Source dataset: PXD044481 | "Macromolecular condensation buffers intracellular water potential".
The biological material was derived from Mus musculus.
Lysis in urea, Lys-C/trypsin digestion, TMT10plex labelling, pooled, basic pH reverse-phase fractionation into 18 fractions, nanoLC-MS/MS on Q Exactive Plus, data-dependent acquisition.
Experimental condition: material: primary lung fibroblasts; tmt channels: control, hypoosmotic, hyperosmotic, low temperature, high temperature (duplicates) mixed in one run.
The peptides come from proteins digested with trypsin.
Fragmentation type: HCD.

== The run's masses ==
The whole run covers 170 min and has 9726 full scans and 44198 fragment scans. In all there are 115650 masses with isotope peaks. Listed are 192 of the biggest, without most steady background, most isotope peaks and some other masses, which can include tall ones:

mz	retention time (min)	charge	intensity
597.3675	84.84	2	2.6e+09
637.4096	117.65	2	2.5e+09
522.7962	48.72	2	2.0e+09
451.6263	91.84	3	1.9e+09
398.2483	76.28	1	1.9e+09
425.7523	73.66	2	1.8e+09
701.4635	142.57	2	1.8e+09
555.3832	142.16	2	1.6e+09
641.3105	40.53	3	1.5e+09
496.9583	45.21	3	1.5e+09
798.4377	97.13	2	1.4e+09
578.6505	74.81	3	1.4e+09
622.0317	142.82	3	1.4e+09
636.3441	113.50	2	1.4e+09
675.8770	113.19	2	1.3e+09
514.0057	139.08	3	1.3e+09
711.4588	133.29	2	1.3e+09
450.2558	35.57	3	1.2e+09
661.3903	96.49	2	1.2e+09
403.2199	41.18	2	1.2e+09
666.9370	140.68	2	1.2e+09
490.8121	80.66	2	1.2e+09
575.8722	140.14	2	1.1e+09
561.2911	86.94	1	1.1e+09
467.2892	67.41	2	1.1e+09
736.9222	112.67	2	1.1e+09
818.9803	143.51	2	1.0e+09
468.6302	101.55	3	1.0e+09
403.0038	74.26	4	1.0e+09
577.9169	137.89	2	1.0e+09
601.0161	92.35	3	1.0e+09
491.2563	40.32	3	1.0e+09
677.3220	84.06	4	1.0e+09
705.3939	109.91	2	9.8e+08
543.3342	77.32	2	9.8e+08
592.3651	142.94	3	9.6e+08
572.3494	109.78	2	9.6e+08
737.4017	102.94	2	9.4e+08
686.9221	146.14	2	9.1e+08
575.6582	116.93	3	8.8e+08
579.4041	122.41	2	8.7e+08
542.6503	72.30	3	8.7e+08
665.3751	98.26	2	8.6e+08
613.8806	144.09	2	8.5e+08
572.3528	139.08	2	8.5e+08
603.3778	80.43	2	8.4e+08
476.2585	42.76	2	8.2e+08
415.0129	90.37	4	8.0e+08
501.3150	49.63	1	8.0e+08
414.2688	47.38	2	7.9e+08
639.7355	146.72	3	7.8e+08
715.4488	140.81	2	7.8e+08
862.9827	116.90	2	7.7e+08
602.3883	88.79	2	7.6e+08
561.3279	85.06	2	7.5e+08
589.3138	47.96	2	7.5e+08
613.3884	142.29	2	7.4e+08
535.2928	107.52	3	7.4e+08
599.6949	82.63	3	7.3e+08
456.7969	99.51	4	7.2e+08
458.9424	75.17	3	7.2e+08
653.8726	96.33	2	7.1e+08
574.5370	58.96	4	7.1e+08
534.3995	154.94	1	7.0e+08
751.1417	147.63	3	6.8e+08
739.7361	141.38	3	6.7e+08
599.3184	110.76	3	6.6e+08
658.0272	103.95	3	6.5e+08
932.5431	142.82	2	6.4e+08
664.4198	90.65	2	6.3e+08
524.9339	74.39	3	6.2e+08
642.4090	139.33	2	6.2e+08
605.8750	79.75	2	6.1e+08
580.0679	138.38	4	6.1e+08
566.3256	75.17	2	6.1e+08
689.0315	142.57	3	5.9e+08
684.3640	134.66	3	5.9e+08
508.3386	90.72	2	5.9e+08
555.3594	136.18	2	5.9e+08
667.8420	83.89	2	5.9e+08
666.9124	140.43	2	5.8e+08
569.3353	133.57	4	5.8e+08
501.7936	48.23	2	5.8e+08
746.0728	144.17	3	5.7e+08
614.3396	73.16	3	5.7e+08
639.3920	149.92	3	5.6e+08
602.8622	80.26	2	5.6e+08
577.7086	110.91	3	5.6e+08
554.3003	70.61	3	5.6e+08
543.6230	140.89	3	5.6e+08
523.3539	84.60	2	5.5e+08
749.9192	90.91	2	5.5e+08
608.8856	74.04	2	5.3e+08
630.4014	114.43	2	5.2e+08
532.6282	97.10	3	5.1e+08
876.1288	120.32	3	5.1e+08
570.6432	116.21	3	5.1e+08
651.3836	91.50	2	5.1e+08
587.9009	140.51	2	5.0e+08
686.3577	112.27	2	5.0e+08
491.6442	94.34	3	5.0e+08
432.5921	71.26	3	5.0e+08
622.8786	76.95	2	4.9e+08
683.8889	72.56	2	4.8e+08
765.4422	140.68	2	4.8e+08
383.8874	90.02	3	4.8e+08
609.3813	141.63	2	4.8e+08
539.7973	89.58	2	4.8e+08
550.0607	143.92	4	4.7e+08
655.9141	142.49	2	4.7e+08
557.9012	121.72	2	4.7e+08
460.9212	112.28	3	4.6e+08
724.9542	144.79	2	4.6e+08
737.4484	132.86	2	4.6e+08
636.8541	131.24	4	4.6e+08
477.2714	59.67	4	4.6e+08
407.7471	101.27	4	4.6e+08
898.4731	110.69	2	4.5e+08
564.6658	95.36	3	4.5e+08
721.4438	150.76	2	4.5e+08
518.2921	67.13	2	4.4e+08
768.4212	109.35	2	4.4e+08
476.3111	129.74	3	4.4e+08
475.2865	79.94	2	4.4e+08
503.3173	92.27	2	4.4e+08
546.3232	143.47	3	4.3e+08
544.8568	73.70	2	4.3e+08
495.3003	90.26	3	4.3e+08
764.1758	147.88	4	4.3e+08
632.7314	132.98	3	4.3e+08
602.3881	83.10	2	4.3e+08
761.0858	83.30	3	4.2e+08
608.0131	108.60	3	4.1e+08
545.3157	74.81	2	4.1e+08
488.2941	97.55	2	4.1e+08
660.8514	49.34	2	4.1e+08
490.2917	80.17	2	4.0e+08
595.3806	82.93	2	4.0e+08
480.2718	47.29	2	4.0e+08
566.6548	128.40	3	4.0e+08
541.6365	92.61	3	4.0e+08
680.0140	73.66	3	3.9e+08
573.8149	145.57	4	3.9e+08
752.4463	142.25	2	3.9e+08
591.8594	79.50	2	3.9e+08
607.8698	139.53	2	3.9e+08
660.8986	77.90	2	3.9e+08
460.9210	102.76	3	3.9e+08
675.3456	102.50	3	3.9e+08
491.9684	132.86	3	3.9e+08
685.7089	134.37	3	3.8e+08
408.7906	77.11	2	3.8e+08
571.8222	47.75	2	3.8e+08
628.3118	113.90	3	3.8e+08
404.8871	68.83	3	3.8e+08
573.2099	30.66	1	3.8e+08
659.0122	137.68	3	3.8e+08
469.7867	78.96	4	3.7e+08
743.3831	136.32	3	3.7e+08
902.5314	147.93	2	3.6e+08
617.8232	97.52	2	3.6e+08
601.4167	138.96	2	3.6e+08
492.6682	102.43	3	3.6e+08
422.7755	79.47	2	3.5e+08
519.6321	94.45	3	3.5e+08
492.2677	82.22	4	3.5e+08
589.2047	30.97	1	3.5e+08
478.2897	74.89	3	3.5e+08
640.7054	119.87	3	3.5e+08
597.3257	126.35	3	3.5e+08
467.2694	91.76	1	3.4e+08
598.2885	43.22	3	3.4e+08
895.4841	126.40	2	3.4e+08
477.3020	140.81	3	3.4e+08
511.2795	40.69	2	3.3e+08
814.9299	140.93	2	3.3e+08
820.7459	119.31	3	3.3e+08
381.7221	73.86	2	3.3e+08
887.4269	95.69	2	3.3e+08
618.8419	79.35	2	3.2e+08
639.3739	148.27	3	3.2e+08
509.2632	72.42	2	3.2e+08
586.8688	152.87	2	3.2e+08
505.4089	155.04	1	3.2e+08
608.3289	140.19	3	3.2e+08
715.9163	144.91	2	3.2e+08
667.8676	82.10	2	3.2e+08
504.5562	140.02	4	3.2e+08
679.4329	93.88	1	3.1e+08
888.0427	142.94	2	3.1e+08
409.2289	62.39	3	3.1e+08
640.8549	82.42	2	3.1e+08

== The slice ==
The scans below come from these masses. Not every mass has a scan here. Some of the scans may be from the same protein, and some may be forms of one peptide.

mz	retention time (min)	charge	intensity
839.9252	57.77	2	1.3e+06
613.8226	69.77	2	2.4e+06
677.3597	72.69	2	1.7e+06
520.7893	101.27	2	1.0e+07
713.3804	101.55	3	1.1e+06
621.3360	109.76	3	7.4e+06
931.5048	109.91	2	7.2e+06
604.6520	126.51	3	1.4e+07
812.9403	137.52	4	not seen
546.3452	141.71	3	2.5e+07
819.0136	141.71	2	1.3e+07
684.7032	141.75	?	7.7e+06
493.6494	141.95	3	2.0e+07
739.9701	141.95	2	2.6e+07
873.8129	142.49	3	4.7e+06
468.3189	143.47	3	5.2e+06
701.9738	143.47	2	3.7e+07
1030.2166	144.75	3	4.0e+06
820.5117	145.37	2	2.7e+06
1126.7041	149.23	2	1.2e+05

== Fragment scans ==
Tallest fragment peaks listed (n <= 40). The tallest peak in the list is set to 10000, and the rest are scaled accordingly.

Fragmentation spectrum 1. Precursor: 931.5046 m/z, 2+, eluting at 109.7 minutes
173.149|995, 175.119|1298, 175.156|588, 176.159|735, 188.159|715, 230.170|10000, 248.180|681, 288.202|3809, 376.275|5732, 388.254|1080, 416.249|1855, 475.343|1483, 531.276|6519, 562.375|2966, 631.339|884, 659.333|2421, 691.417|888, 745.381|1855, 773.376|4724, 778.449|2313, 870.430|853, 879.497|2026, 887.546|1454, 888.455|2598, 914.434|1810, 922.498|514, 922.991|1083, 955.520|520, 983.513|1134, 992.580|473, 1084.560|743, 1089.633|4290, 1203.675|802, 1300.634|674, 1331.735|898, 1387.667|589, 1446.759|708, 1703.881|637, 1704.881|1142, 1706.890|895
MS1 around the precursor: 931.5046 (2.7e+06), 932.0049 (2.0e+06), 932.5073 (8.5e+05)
Labelled peaks: y1 = 376.275, y2 = 475.343, y3 = 562.375, y4 = 691.417, y5 = 778.449, y6 = 879.497, y7 = 992.580, y8 = 1089.633, y9 = 1203.675, y10 = 1331.735, y11 = 1446.759, b1 = 416.249, b2 = 531.276, b3 = 659.333, b4 = 773.376, b5 = 870.430, b6 = 983.513, b7 = 1084.560, b9 = 1300.634, b10 = 1387.667, a1 = 388.254, a3 = 631.339, a4 = 745.381, a6 = 955.520, parent-18^2 = 922.498, parent-17^2 = 922.991, tag ion = 230.170
ID: (+229.16)-WDQNPLTSESVK(+229.16) - 0.99

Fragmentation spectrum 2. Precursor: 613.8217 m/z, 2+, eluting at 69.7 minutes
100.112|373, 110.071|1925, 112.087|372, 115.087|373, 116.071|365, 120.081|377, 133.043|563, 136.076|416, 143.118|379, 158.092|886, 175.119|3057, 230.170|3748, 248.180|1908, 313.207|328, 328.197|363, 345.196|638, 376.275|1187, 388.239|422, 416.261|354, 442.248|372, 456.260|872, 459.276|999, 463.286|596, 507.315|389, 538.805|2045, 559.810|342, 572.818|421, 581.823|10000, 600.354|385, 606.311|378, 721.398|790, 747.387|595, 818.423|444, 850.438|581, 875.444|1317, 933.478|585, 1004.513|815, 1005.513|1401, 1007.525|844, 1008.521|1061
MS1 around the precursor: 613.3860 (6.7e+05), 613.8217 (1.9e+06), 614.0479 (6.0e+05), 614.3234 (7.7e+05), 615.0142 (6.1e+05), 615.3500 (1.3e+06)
Labelled peaks: y1 = 175.119, y4 = 416.261, y7 = 721.398, y8 = 850.438, y1-17 = 158.092, y3-17 = 328.197, b2-64 = 442.248, b5-64 = 747.387, b6-64 = 818.423, b7-64 = 875.444, parent-64^2 = 581.823, imm R-17 = 112.087, imm F = 120.081, tag ion = 230.170
ID: (+229.16)-M(+15.99)EFGTAGLR - 0.90

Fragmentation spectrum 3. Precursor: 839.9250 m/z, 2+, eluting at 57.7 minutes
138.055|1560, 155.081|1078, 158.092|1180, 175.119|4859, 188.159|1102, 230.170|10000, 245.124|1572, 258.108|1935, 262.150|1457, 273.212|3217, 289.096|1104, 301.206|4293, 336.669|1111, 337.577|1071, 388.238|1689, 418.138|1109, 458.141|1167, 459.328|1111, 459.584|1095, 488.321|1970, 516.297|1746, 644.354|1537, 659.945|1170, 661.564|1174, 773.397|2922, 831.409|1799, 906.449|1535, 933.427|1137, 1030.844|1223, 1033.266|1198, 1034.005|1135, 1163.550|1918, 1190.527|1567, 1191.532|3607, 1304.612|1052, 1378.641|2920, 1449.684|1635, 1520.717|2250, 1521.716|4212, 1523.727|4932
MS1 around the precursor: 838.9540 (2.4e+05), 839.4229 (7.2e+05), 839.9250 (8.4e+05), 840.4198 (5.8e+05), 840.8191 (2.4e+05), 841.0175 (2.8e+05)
Labelled peaks: y1 = 175.119, y2 = 262.150, y4 = 488.321, b1 = 301.206, b2 = 388.238, b3 = 516.297, b4 = 644.354, b5 = 773.397, b6 = 933.427, b8 = 1190.527, y1-17 = 158.092, y2-17 = 245.124, a1 = 273.212, internal-QEC(+57.02) = 418.138, tag ion = 230.170, b8 M+1 = 1191.532
ID: (+229.16)-ASQQEC(+57.02)QEILSR selected as M+1 - 0.98

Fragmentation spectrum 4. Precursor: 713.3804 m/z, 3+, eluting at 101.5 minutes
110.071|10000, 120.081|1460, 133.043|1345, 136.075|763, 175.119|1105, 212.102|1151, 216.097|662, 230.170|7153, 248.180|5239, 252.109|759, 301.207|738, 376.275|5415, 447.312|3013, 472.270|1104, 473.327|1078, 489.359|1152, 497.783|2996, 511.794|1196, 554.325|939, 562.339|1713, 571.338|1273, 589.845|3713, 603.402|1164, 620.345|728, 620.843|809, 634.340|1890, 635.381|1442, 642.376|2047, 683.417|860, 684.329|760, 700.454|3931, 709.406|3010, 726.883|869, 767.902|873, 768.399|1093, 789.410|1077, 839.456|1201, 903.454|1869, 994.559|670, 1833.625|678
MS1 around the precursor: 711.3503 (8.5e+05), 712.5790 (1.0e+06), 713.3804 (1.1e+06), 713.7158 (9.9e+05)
Labelled peaks: y1 = 376.275, y2 = 447.312, y3 = 562.339, y4 = 709.406, b2 = 472.270, b3 = 571.338, b4 = 642.376, b5 = 789.410, b6 = 903.454, b6-64 = 839.456, imm F = 120.081, tag ion = 230.170
ID: (+229.16)-NQVAM(+15.99)NPTNTIFDAK(+229.16) - 0.99

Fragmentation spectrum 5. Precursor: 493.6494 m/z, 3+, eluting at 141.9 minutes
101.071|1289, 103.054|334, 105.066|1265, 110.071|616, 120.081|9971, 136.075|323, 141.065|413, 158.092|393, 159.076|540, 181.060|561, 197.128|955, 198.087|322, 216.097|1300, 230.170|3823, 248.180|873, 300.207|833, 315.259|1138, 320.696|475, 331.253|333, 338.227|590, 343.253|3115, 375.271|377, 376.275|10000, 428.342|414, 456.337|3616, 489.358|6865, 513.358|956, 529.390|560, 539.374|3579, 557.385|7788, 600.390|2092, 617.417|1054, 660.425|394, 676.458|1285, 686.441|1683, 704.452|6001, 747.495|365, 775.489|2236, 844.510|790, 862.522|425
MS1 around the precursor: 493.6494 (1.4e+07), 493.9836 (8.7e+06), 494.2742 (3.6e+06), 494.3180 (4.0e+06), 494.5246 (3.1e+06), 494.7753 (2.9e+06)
Labelled peaks: y1 = 376.275, y2 = 489.358, y3 = 617.417, b1 = 343.253, b2 = 456.337, b3 = 557.385, b4 = 704.452, b5 = 775.489, b6 = 862.522, y3-17 = 600.390, b3-18 = 539.374, b4-18 = 686.441, b6-18 = 844.510, a1 = 315.259, a2 = 428.342, a3 = 529.390, a4 = 676.458, a5 = 747.495, internal-AS-18 = 141.065, internal-AS = 159.076, internal-SQ-18 = 198.087, internal-SQ = 216.097, imm Q = 101.071, imm F = 120.081, tag ion = 230.170
ID: (+229.16)-LLTFASQLK(+229.16) - 0.99

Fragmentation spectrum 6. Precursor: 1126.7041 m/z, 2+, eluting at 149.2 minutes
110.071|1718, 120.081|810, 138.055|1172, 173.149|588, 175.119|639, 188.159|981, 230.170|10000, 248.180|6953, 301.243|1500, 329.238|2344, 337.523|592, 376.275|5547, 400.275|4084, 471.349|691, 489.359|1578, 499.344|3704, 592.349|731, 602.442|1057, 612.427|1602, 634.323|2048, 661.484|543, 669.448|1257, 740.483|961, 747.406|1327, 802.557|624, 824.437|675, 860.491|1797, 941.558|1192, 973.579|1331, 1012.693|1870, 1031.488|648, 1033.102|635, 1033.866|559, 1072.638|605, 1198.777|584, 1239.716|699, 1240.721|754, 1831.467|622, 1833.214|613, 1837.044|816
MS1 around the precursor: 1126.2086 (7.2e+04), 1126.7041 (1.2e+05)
Labelled peaks: y1 = 376.275, y2 = 489.359, y3 = 602.442, y5 = 802.557, y7 = 1012.693, b1 = 329.238, b2 = 400.275, b3 = 499.344, b4 = 612.427, b5 = 669.448, b6 = 740.483, b9 = 941.558, a1 = 301.243, a3 = 471.349, tag ion = 230.170
ID: (+229.16)-VAVLGASGGIGQ(+0.98)PLSLLLK(+229.16) - 0.80; else (+229.16)-VAVLGASGGIGQPLSLLLK(+229.16) selected as M+1 - 0.20

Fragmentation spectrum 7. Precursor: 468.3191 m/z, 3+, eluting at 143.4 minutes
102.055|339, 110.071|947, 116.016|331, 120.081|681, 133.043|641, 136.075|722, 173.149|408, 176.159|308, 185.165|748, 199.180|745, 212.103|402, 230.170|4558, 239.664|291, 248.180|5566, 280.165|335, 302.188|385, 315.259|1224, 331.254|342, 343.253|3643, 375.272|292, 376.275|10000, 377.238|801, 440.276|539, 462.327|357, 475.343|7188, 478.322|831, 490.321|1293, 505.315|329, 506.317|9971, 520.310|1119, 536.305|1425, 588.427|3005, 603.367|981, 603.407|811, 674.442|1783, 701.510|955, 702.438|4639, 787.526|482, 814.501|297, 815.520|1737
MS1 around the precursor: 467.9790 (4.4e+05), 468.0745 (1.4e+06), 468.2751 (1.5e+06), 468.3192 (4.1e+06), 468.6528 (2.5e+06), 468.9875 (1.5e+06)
Labelled peaks: y1 = 376.275, y2 = 475.343, y3 = 588.427, y4 = 701.510, b1 = 343.253, b2 = 506.317, b3 = 603.367, b4 = 702.438, b5 = 815.520, a1 = 315.259, a2 = 478.322, a4 = 674.442, a5 = 787.526, imm Y = 136.075, tag ion = 230.170
ID: (+229.16)-LYPVLLVK(+229.16) - 0.99

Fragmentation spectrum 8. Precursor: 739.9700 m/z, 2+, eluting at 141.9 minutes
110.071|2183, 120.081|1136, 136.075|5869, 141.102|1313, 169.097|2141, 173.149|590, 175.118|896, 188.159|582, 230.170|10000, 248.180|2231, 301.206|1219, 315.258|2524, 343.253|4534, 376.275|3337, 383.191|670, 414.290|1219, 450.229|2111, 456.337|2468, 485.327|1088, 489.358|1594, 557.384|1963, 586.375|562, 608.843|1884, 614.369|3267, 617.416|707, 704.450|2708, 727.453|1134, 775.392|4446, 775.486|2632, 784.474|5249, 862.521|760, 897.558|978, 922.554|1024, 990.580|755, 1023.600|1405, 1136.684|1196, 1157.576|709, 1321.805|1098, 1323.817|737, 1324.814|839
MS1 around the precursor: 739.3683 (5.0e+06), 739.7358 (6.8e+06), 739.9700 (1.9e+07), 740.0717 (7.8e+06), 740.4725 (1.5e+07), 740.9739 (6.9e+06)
Same neutral mass as scan 5, at another charge and at about the same time. The peaks in common include scan 5's b2, b3, b4, b5, b6, y1, y2 and y3.
Labelled peaks: y1 = 376.275, y2 = 489.358, y3 = 617.416, y6 = 922.554, y7 = 1023.600, y8 = 1136.684, b1 = 343.253, b2 = 456.337, b3 = 557.384, b4 = 704.450, b5 = 775.486, b6 = 862.521, b7 = 990.580, a1 = 315.258, imm F = 120.081, tag ion = 230.170
ID: (+229.16)-LLTFASQLK(+229.16) - 0.99
Looks chimeric with: (+229.16)-AIAELGIYPAVDPLDSTSR (3+, m/z 739.74): y1 = 175.118, b2 = 414.290, y4 = 450.229, b3 = 485.327, b4 = 614.369, b5 = 727.453, y7 = 775.392, b6 = 784.474, b7 = 897.558, y11 = 1157.576

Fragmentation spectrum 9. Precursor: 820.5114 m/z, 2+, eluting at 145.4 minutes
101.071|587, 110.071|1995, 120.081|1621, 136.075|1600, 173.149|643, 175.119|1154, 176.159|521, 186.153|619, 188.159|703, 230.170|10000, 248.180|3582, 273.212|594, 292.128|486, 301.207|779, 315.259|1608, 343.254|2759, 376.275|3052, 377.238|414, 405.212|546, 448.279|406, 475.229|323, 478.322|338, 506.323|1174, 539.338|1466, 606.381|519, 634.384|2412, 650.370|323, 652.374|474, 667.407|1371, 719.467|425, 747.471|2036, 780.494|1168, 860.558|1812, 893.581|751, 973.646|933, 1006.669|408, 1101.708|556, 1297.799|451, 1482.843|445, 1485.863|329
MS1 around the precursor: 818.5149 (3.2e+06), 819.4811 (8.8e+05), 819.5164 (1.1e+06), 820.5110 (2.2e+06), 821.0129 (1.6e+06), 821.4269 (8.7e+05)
Labelled peaks: y1 = 376.275, y2 = 539.338, y3 = 667.407, y4 = 780.494, y5 = 893.581, y6 = 1006.669, y8 = 1297.799, b1 = 343.254, b2 = 506.323, b3 = 634.384, b4 = 747.471, b5 = 860.558, b6 = 973.646, b7 = 1101.708, y3-17 = 650.370, a1 = 315.259, a2 = 478.322, a3 = 606.381, imm Q = 101.071, imm Y = 136.075
ID: (+229.16)-LYQLLIQYK(+229.16) - 0.99

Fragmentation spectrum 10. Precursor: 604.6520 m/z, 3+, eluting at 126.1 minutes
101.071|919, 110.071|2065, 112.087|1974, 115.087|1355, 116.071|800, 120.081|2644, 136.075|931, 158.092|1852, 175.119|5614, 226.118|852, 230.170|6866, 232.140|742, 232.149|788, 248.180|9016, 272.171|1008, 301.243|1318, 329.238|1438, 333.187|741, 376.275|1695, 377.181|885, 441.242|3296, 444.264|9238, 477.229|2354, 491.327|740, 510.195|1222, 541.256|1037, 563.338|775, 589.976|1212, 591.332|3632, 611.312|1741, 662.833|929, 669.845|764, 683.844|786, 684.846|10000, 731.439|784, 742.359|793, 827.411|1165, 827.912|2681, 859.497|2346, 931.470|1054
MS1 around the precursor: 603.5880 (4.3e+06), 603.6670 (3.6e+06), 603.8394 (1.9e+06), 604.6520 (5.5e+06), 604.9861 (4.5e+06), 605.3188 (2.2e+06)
Labelled peaks: y1 = 175.119, y2 = 232.140, y3 = 333.187, y7 = 731.439, y8 = 859.497, y11^2 = 611.312, y12^2 = 684.846, y13^2 = 742.359, b1 = 329.238, b2 = 444.264, b3 = 591.332, y1-17 = 158.092, a1 = 301.243, a3 = 563.338, internal-PQ = 226.118, internal-FPQD(+21.98) = 510.195, imm Q = 101.071, imm R-17 = 112.087, imm F = 120.081, tag ion = 230.170
ID: (+229.16)-VDFPQDQLATLTGR with a sodium ion in place of a proton (+21.982 Da) (unlocalised) - 0.90

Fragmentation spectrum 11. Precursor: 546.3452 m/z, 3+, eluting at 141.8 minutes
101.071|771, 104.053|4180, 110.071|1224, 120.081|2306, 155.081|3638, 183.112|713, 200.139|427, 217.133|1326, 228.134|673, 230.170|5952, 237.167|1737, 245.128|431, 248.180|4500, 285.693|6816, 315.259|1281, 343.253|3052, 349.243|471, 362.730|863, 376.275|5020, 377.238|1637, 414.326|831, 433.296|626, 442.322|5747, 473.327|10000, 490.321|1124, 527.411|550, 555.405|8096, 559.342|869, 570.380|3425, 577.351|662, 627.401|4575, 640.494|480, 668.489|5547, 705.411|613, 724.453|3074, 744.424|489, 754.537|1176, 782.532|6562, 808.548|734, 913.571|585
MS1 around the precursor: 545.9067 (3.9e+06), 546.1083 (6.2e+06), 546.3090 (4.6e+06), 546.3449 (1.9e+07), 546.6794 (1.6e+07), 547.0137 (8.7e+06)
Labelled peaks: y1 = 376.275, y2 = 473.327, y2^2 = 237.167, y3 = 570.380, y3^2 = 285.693, y4 = 627.401, y5 = 724.453, y5^2 = 362.730, b1 = 343.253, b2 = 442.322, b3 = 555.405, b4 = 668.489, b5 = 782.532, b6 = 913.571, a1 = 315.259, a2 = 414.326, a3 = 527.411, a4 = 640.494, a5 = 754.537, internal-PG = 155.081, internal-LN-28 = 200.139, internal-LN = 228.134, imm M = 104.053, tag ion = 230.170
ID: (+229.16)-LVLLNMPGPPK(+229.16) - 0.99

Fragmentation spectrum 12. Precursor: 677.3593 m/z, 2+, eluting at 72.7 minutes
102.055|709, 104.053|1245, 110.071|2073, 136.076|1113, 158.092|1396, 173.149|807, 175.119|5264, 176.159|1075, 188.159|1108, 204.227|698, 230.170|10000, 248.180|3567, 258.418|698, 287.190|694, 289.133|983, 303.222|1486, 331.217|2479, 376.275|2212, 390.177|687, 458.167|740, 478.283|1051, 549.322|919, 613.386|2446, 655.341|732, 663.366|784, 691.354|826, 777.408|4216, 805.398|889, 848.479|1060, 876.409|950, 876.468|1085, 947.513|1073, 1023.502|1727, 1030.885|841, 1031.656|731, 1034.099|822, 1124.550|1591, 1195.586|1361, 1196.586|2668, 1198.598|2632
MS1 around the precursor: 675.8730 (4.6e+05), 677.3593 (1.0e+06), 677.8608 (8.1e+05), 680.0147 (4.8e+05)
Labelled peaks: y1 = 175.119, y7 = 691.354, y8 = 805.398, y10 = 1023.502, b1 = 331.217, b2 = 478.283, b3 = 549.322, b4 = 663.366, b6 = 777.408, b7 = 876.468, b8 = 947.513, y1-17 = 158.092, y2-17 = 289.133, y3-17 = 390.177, a1 = 303.222, a7 = 848.479, imm M = 104.053, tag ion = 230.170
ID: (+229.16)-TFANGGVATMR - 0.99

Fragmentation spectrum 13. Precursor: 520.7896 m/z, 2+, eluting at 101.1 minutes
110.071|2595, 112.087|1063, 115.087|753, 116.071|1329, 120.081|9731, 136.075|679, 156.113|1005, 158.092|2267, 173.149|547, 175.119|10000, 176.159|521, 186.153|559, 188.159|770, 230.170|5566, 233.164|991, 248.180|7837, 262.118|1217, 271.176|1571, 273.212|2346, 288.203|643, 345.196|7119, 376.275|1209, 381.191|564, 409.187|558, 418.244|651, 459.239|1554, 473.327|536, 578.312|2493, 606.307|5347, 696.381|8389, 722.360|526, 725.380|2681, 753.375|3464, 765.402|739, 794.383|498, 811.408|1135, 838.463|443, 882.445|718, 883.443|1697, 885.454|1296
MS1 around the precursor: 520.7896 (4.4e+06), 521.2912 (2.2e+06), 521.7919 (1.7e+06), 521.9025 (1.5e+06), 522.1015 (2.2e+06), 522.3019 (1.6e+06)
Labelled peaks: y1 = 175.119, y2 = 288.203, y6 = 696.381, b1 = 345.196, b3 = 459.239, b4 = 606.307, b5 = 753.375, y1-17 = 158.092, y2-17 = 271.176, y3-17 = 418.244, a4 = 578.312, a5 = 725.380, internal-GGF = 262.118, internal-GGFF = 409.187, imm R-17 = 112.087, imm F = 120.081, tag ion = 230.170
ID: (+229.16)-N(+0.98)GGFFLR - 0.99

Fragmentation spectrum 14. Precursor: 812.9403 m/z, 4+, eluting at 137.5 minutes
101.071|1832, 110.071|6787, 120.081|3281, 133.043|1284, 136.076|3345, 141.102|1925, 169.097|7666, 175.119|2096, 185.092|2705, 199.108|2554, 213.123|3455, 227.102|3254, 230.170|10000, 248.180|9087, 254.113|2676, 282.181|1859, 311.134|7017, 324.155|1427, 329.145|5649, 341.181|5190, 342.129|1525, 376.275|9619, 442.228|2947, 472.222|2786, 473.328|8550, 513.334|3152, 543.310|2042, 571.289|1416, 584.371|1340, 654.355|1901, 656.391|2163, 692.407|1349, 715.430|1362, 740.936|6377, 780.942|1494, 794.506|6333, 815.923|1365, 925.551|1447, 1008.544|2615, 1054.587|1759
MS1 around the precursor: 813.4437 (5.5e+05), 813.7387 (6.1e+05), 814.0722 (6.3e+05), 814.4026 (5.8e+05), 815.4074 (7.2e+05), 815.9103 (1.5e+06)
Labelled peaks: y1 = 376.275, y2 = 473.328, y8^2 = 692.407, y9^2 = 740.936, b2 = 185.092, b4 = 329.145, b5 = 442.228, b3-18 = 254.113, b4-18 = 311.134, internal-PA-28 = 141.102, internal-PA = 169.097, internal-PE-28 = 199.108, internal-PE = 227.102, internal-LPA = 282.181, internal-PED = 342.129, imm H = 110.071, imm F = 120.081, tag ion = 230.170
ID: (+42.01)-AASGITSLPALPEDGGAAFPPGHFK(+229.16)DPK(+229.16) - 0.90

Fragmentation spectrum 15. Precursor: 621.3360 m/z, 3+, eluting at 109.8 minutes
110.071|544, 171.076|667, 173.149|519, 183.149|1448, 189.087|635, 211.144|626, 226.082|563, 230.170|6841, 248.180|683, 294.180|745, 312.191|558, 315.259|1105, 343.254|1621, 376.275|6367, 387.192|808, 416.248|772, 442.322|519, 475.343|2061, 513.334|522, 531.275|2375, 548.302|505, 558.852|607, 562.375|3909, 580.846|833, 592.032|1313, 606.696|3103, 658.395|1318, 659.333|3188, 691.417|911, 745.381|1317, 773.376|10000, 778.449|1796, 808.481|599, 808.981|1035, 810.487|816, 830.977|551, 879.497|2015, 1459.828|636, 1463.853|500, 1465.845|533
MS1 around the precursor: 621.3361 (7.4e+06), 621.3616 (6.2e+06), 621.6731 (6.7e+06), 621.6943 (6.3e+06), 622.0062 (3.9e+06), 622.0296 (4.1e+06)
Same neutral mass as scan 1, in a different charge state and at about the same time. The peaks in common include that scan's b3, b4, y1, y2, y3, y4, y5 and y6.
Labelled peaks: y1 = 376.275, y2 = 475.343, y3 = 562.375, y4 = 691.417, y5 = 778.449, y6 = 879.497, b1 = 416.248, b2 = 531.275, b3 = 659.333, b4 = 773.376, a4 = 745.381, internal-TS-18 = 171.076, internal-PL-28 = 183.149, internal-TS = 189.087, internal-PL = 211.144, internal-PLT-18 = 294.180, internal-PLT = 312.191, tag ion = 230.170
ID: (+229.16)-WDQNPLTSESVK(+229.16) - 0.90

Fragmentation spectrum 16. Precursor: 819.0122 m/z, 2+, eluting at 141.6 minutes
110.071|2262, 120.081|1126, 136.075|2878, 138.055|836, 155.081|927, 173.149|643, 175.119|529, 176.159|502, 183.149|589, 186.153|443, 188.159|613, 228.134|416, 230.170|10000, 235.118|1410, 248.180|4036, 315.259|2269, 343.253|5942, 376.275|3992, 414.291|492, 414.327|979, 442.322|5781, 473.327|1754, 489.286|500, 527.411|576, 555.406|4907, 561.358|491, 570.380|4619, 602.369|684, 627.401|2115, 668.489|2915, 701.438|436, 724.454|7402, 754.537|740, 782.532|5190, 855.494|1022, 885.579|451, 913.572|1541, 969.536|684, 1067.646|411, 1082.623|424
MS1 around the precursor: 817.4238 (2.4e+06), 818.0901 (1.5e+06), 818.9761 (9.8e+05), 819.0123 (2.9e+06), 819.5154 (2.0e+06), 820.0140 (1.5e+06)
The same neutral mass as scan 11, at another charge and at about the same time. Shared peaks include that scan's b4, b5, b6, y1, y2, y3, y4 and y5.
Labelled peaks: y1 = 376.275, y2 = 473.327, y3 = 570.380, y4 = 627.401, y5 = 724.454, y6 = 855.494, y7 = 969.536, y8 = 1082.623, b1 = 343.253, b2 = 442.322, b3 = 555.406, b4 = 668.489, b5 = 782.532, b6 = 913.572, b8 = 1067.646, a1 = 315.259, a2 = 414.327, a3 = 527.411, a5 = 754.537, a6 = 885.579, internal-PG = 155.081, internal-LN = 228.134, tag ion = 230.170
ID: (+229.16)-LVLLNMPGPPK(+229.16) - 0.99

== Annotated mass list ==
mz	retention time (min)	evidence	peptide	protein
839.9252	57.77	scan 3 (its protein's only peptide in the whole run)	(+229.16)-ASQQEC(+57.02)QEILSR selected as M+1	Afg2b (rests on one peptide)
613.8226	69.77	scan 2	(+229.16)-M(+15.99)EFGTAGLR	Pgm2
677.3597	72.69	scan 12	(+229.16)-TFANGGVATMR	Pgm2
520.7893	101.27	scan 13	(+229.16)-N(+0.98)GGFFLR	Fgf2
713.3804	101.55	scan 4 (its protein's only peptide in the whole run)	(+229.16)-NQVAM(+15.99)NPTNTIFDAK(+229.16)	Hspa2 (rests on one peptide)
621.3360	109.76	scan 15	(+229.16)-WDQNPLTSESVK(+229.16)	Pgm2
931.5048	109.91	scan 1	(+229.16)-WDQNPLTSESVK(+229.16)	Pgm2
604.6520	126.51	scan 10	(+229.16)-VDFPQDQLATLTGR + a sodium ion in place of a proton (+21.982 Da) (site open)	Mdh2
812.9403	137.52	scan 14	(+42.01)-AASGITSLPALPEDGGAAFPPGHFK(+229.16)DPK(+229.16)	Fgf2
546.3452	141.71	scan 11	(+229.16)-LVLLNMPGPPK(+229.16)	Slc12a4 (or a close relative)
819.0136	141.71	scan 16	(+229.16)-LVLLNMPGPPK(+229.16)	Slc12a4 (or a close relative)
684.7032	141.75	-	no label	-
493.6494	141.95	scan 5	(+229.16)-LLTFASQLK(+229.16)	Slc12a4 (or a close relative)
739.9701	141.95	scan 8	(+229.16)-LLTFASQLK(+229.16)	Slc12a4 (or a close relative)
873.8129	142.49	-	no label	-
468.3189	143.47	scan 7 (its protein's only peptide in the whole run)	(+229.16)-LYPVLLVK(+229.16)	Mrpl55 (rests on one peptide)
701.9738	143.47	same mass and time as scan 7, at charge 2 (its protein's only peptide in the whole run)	(+229.16)-LYPVLLVK(+229.16)	Mrpl55 (rests on one peptide)
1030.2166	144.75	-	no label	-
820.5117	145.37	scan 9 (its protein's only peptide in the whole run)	(+229.16)-LYQLLIQYK(+229.16)	Rmdn1 (rests on one peptide)
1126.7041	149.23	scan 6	(+229.16)-VAVLGASGGIGQ(+0.98)PLSLLLK(+229.16) (uncertain)	Mdh2

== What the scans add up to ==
- Scans 1, 2, 12 and 15: 3 peptides of Phosphopentomutase (Pgm2, Q7TSV4). These scans cover residues 33-44, 63-71 and 556-566 of its 620 residues.
- Scans 5, 8, 11 and 16: 2 peptides of Solute carrier family 12 member 4 (Slc12a4, Q9JIS8). These scans cover residues 711-719 and 1038-1048 of its 1085 residues. Each could also come from a close relative.
- Scans 6 and 10: 2 peptides of Malate dehydrogenase, mitochondrial (Mdh2, P08249). These scans cover residues 27-45 and 216-229 of its 338 residues.
- Scans 13 and 14: 2 peptides of Fibroblast growth factor 2 (Fgf2, P15655). These scans cover residues 2-29 and 35-41 of its 154 residues.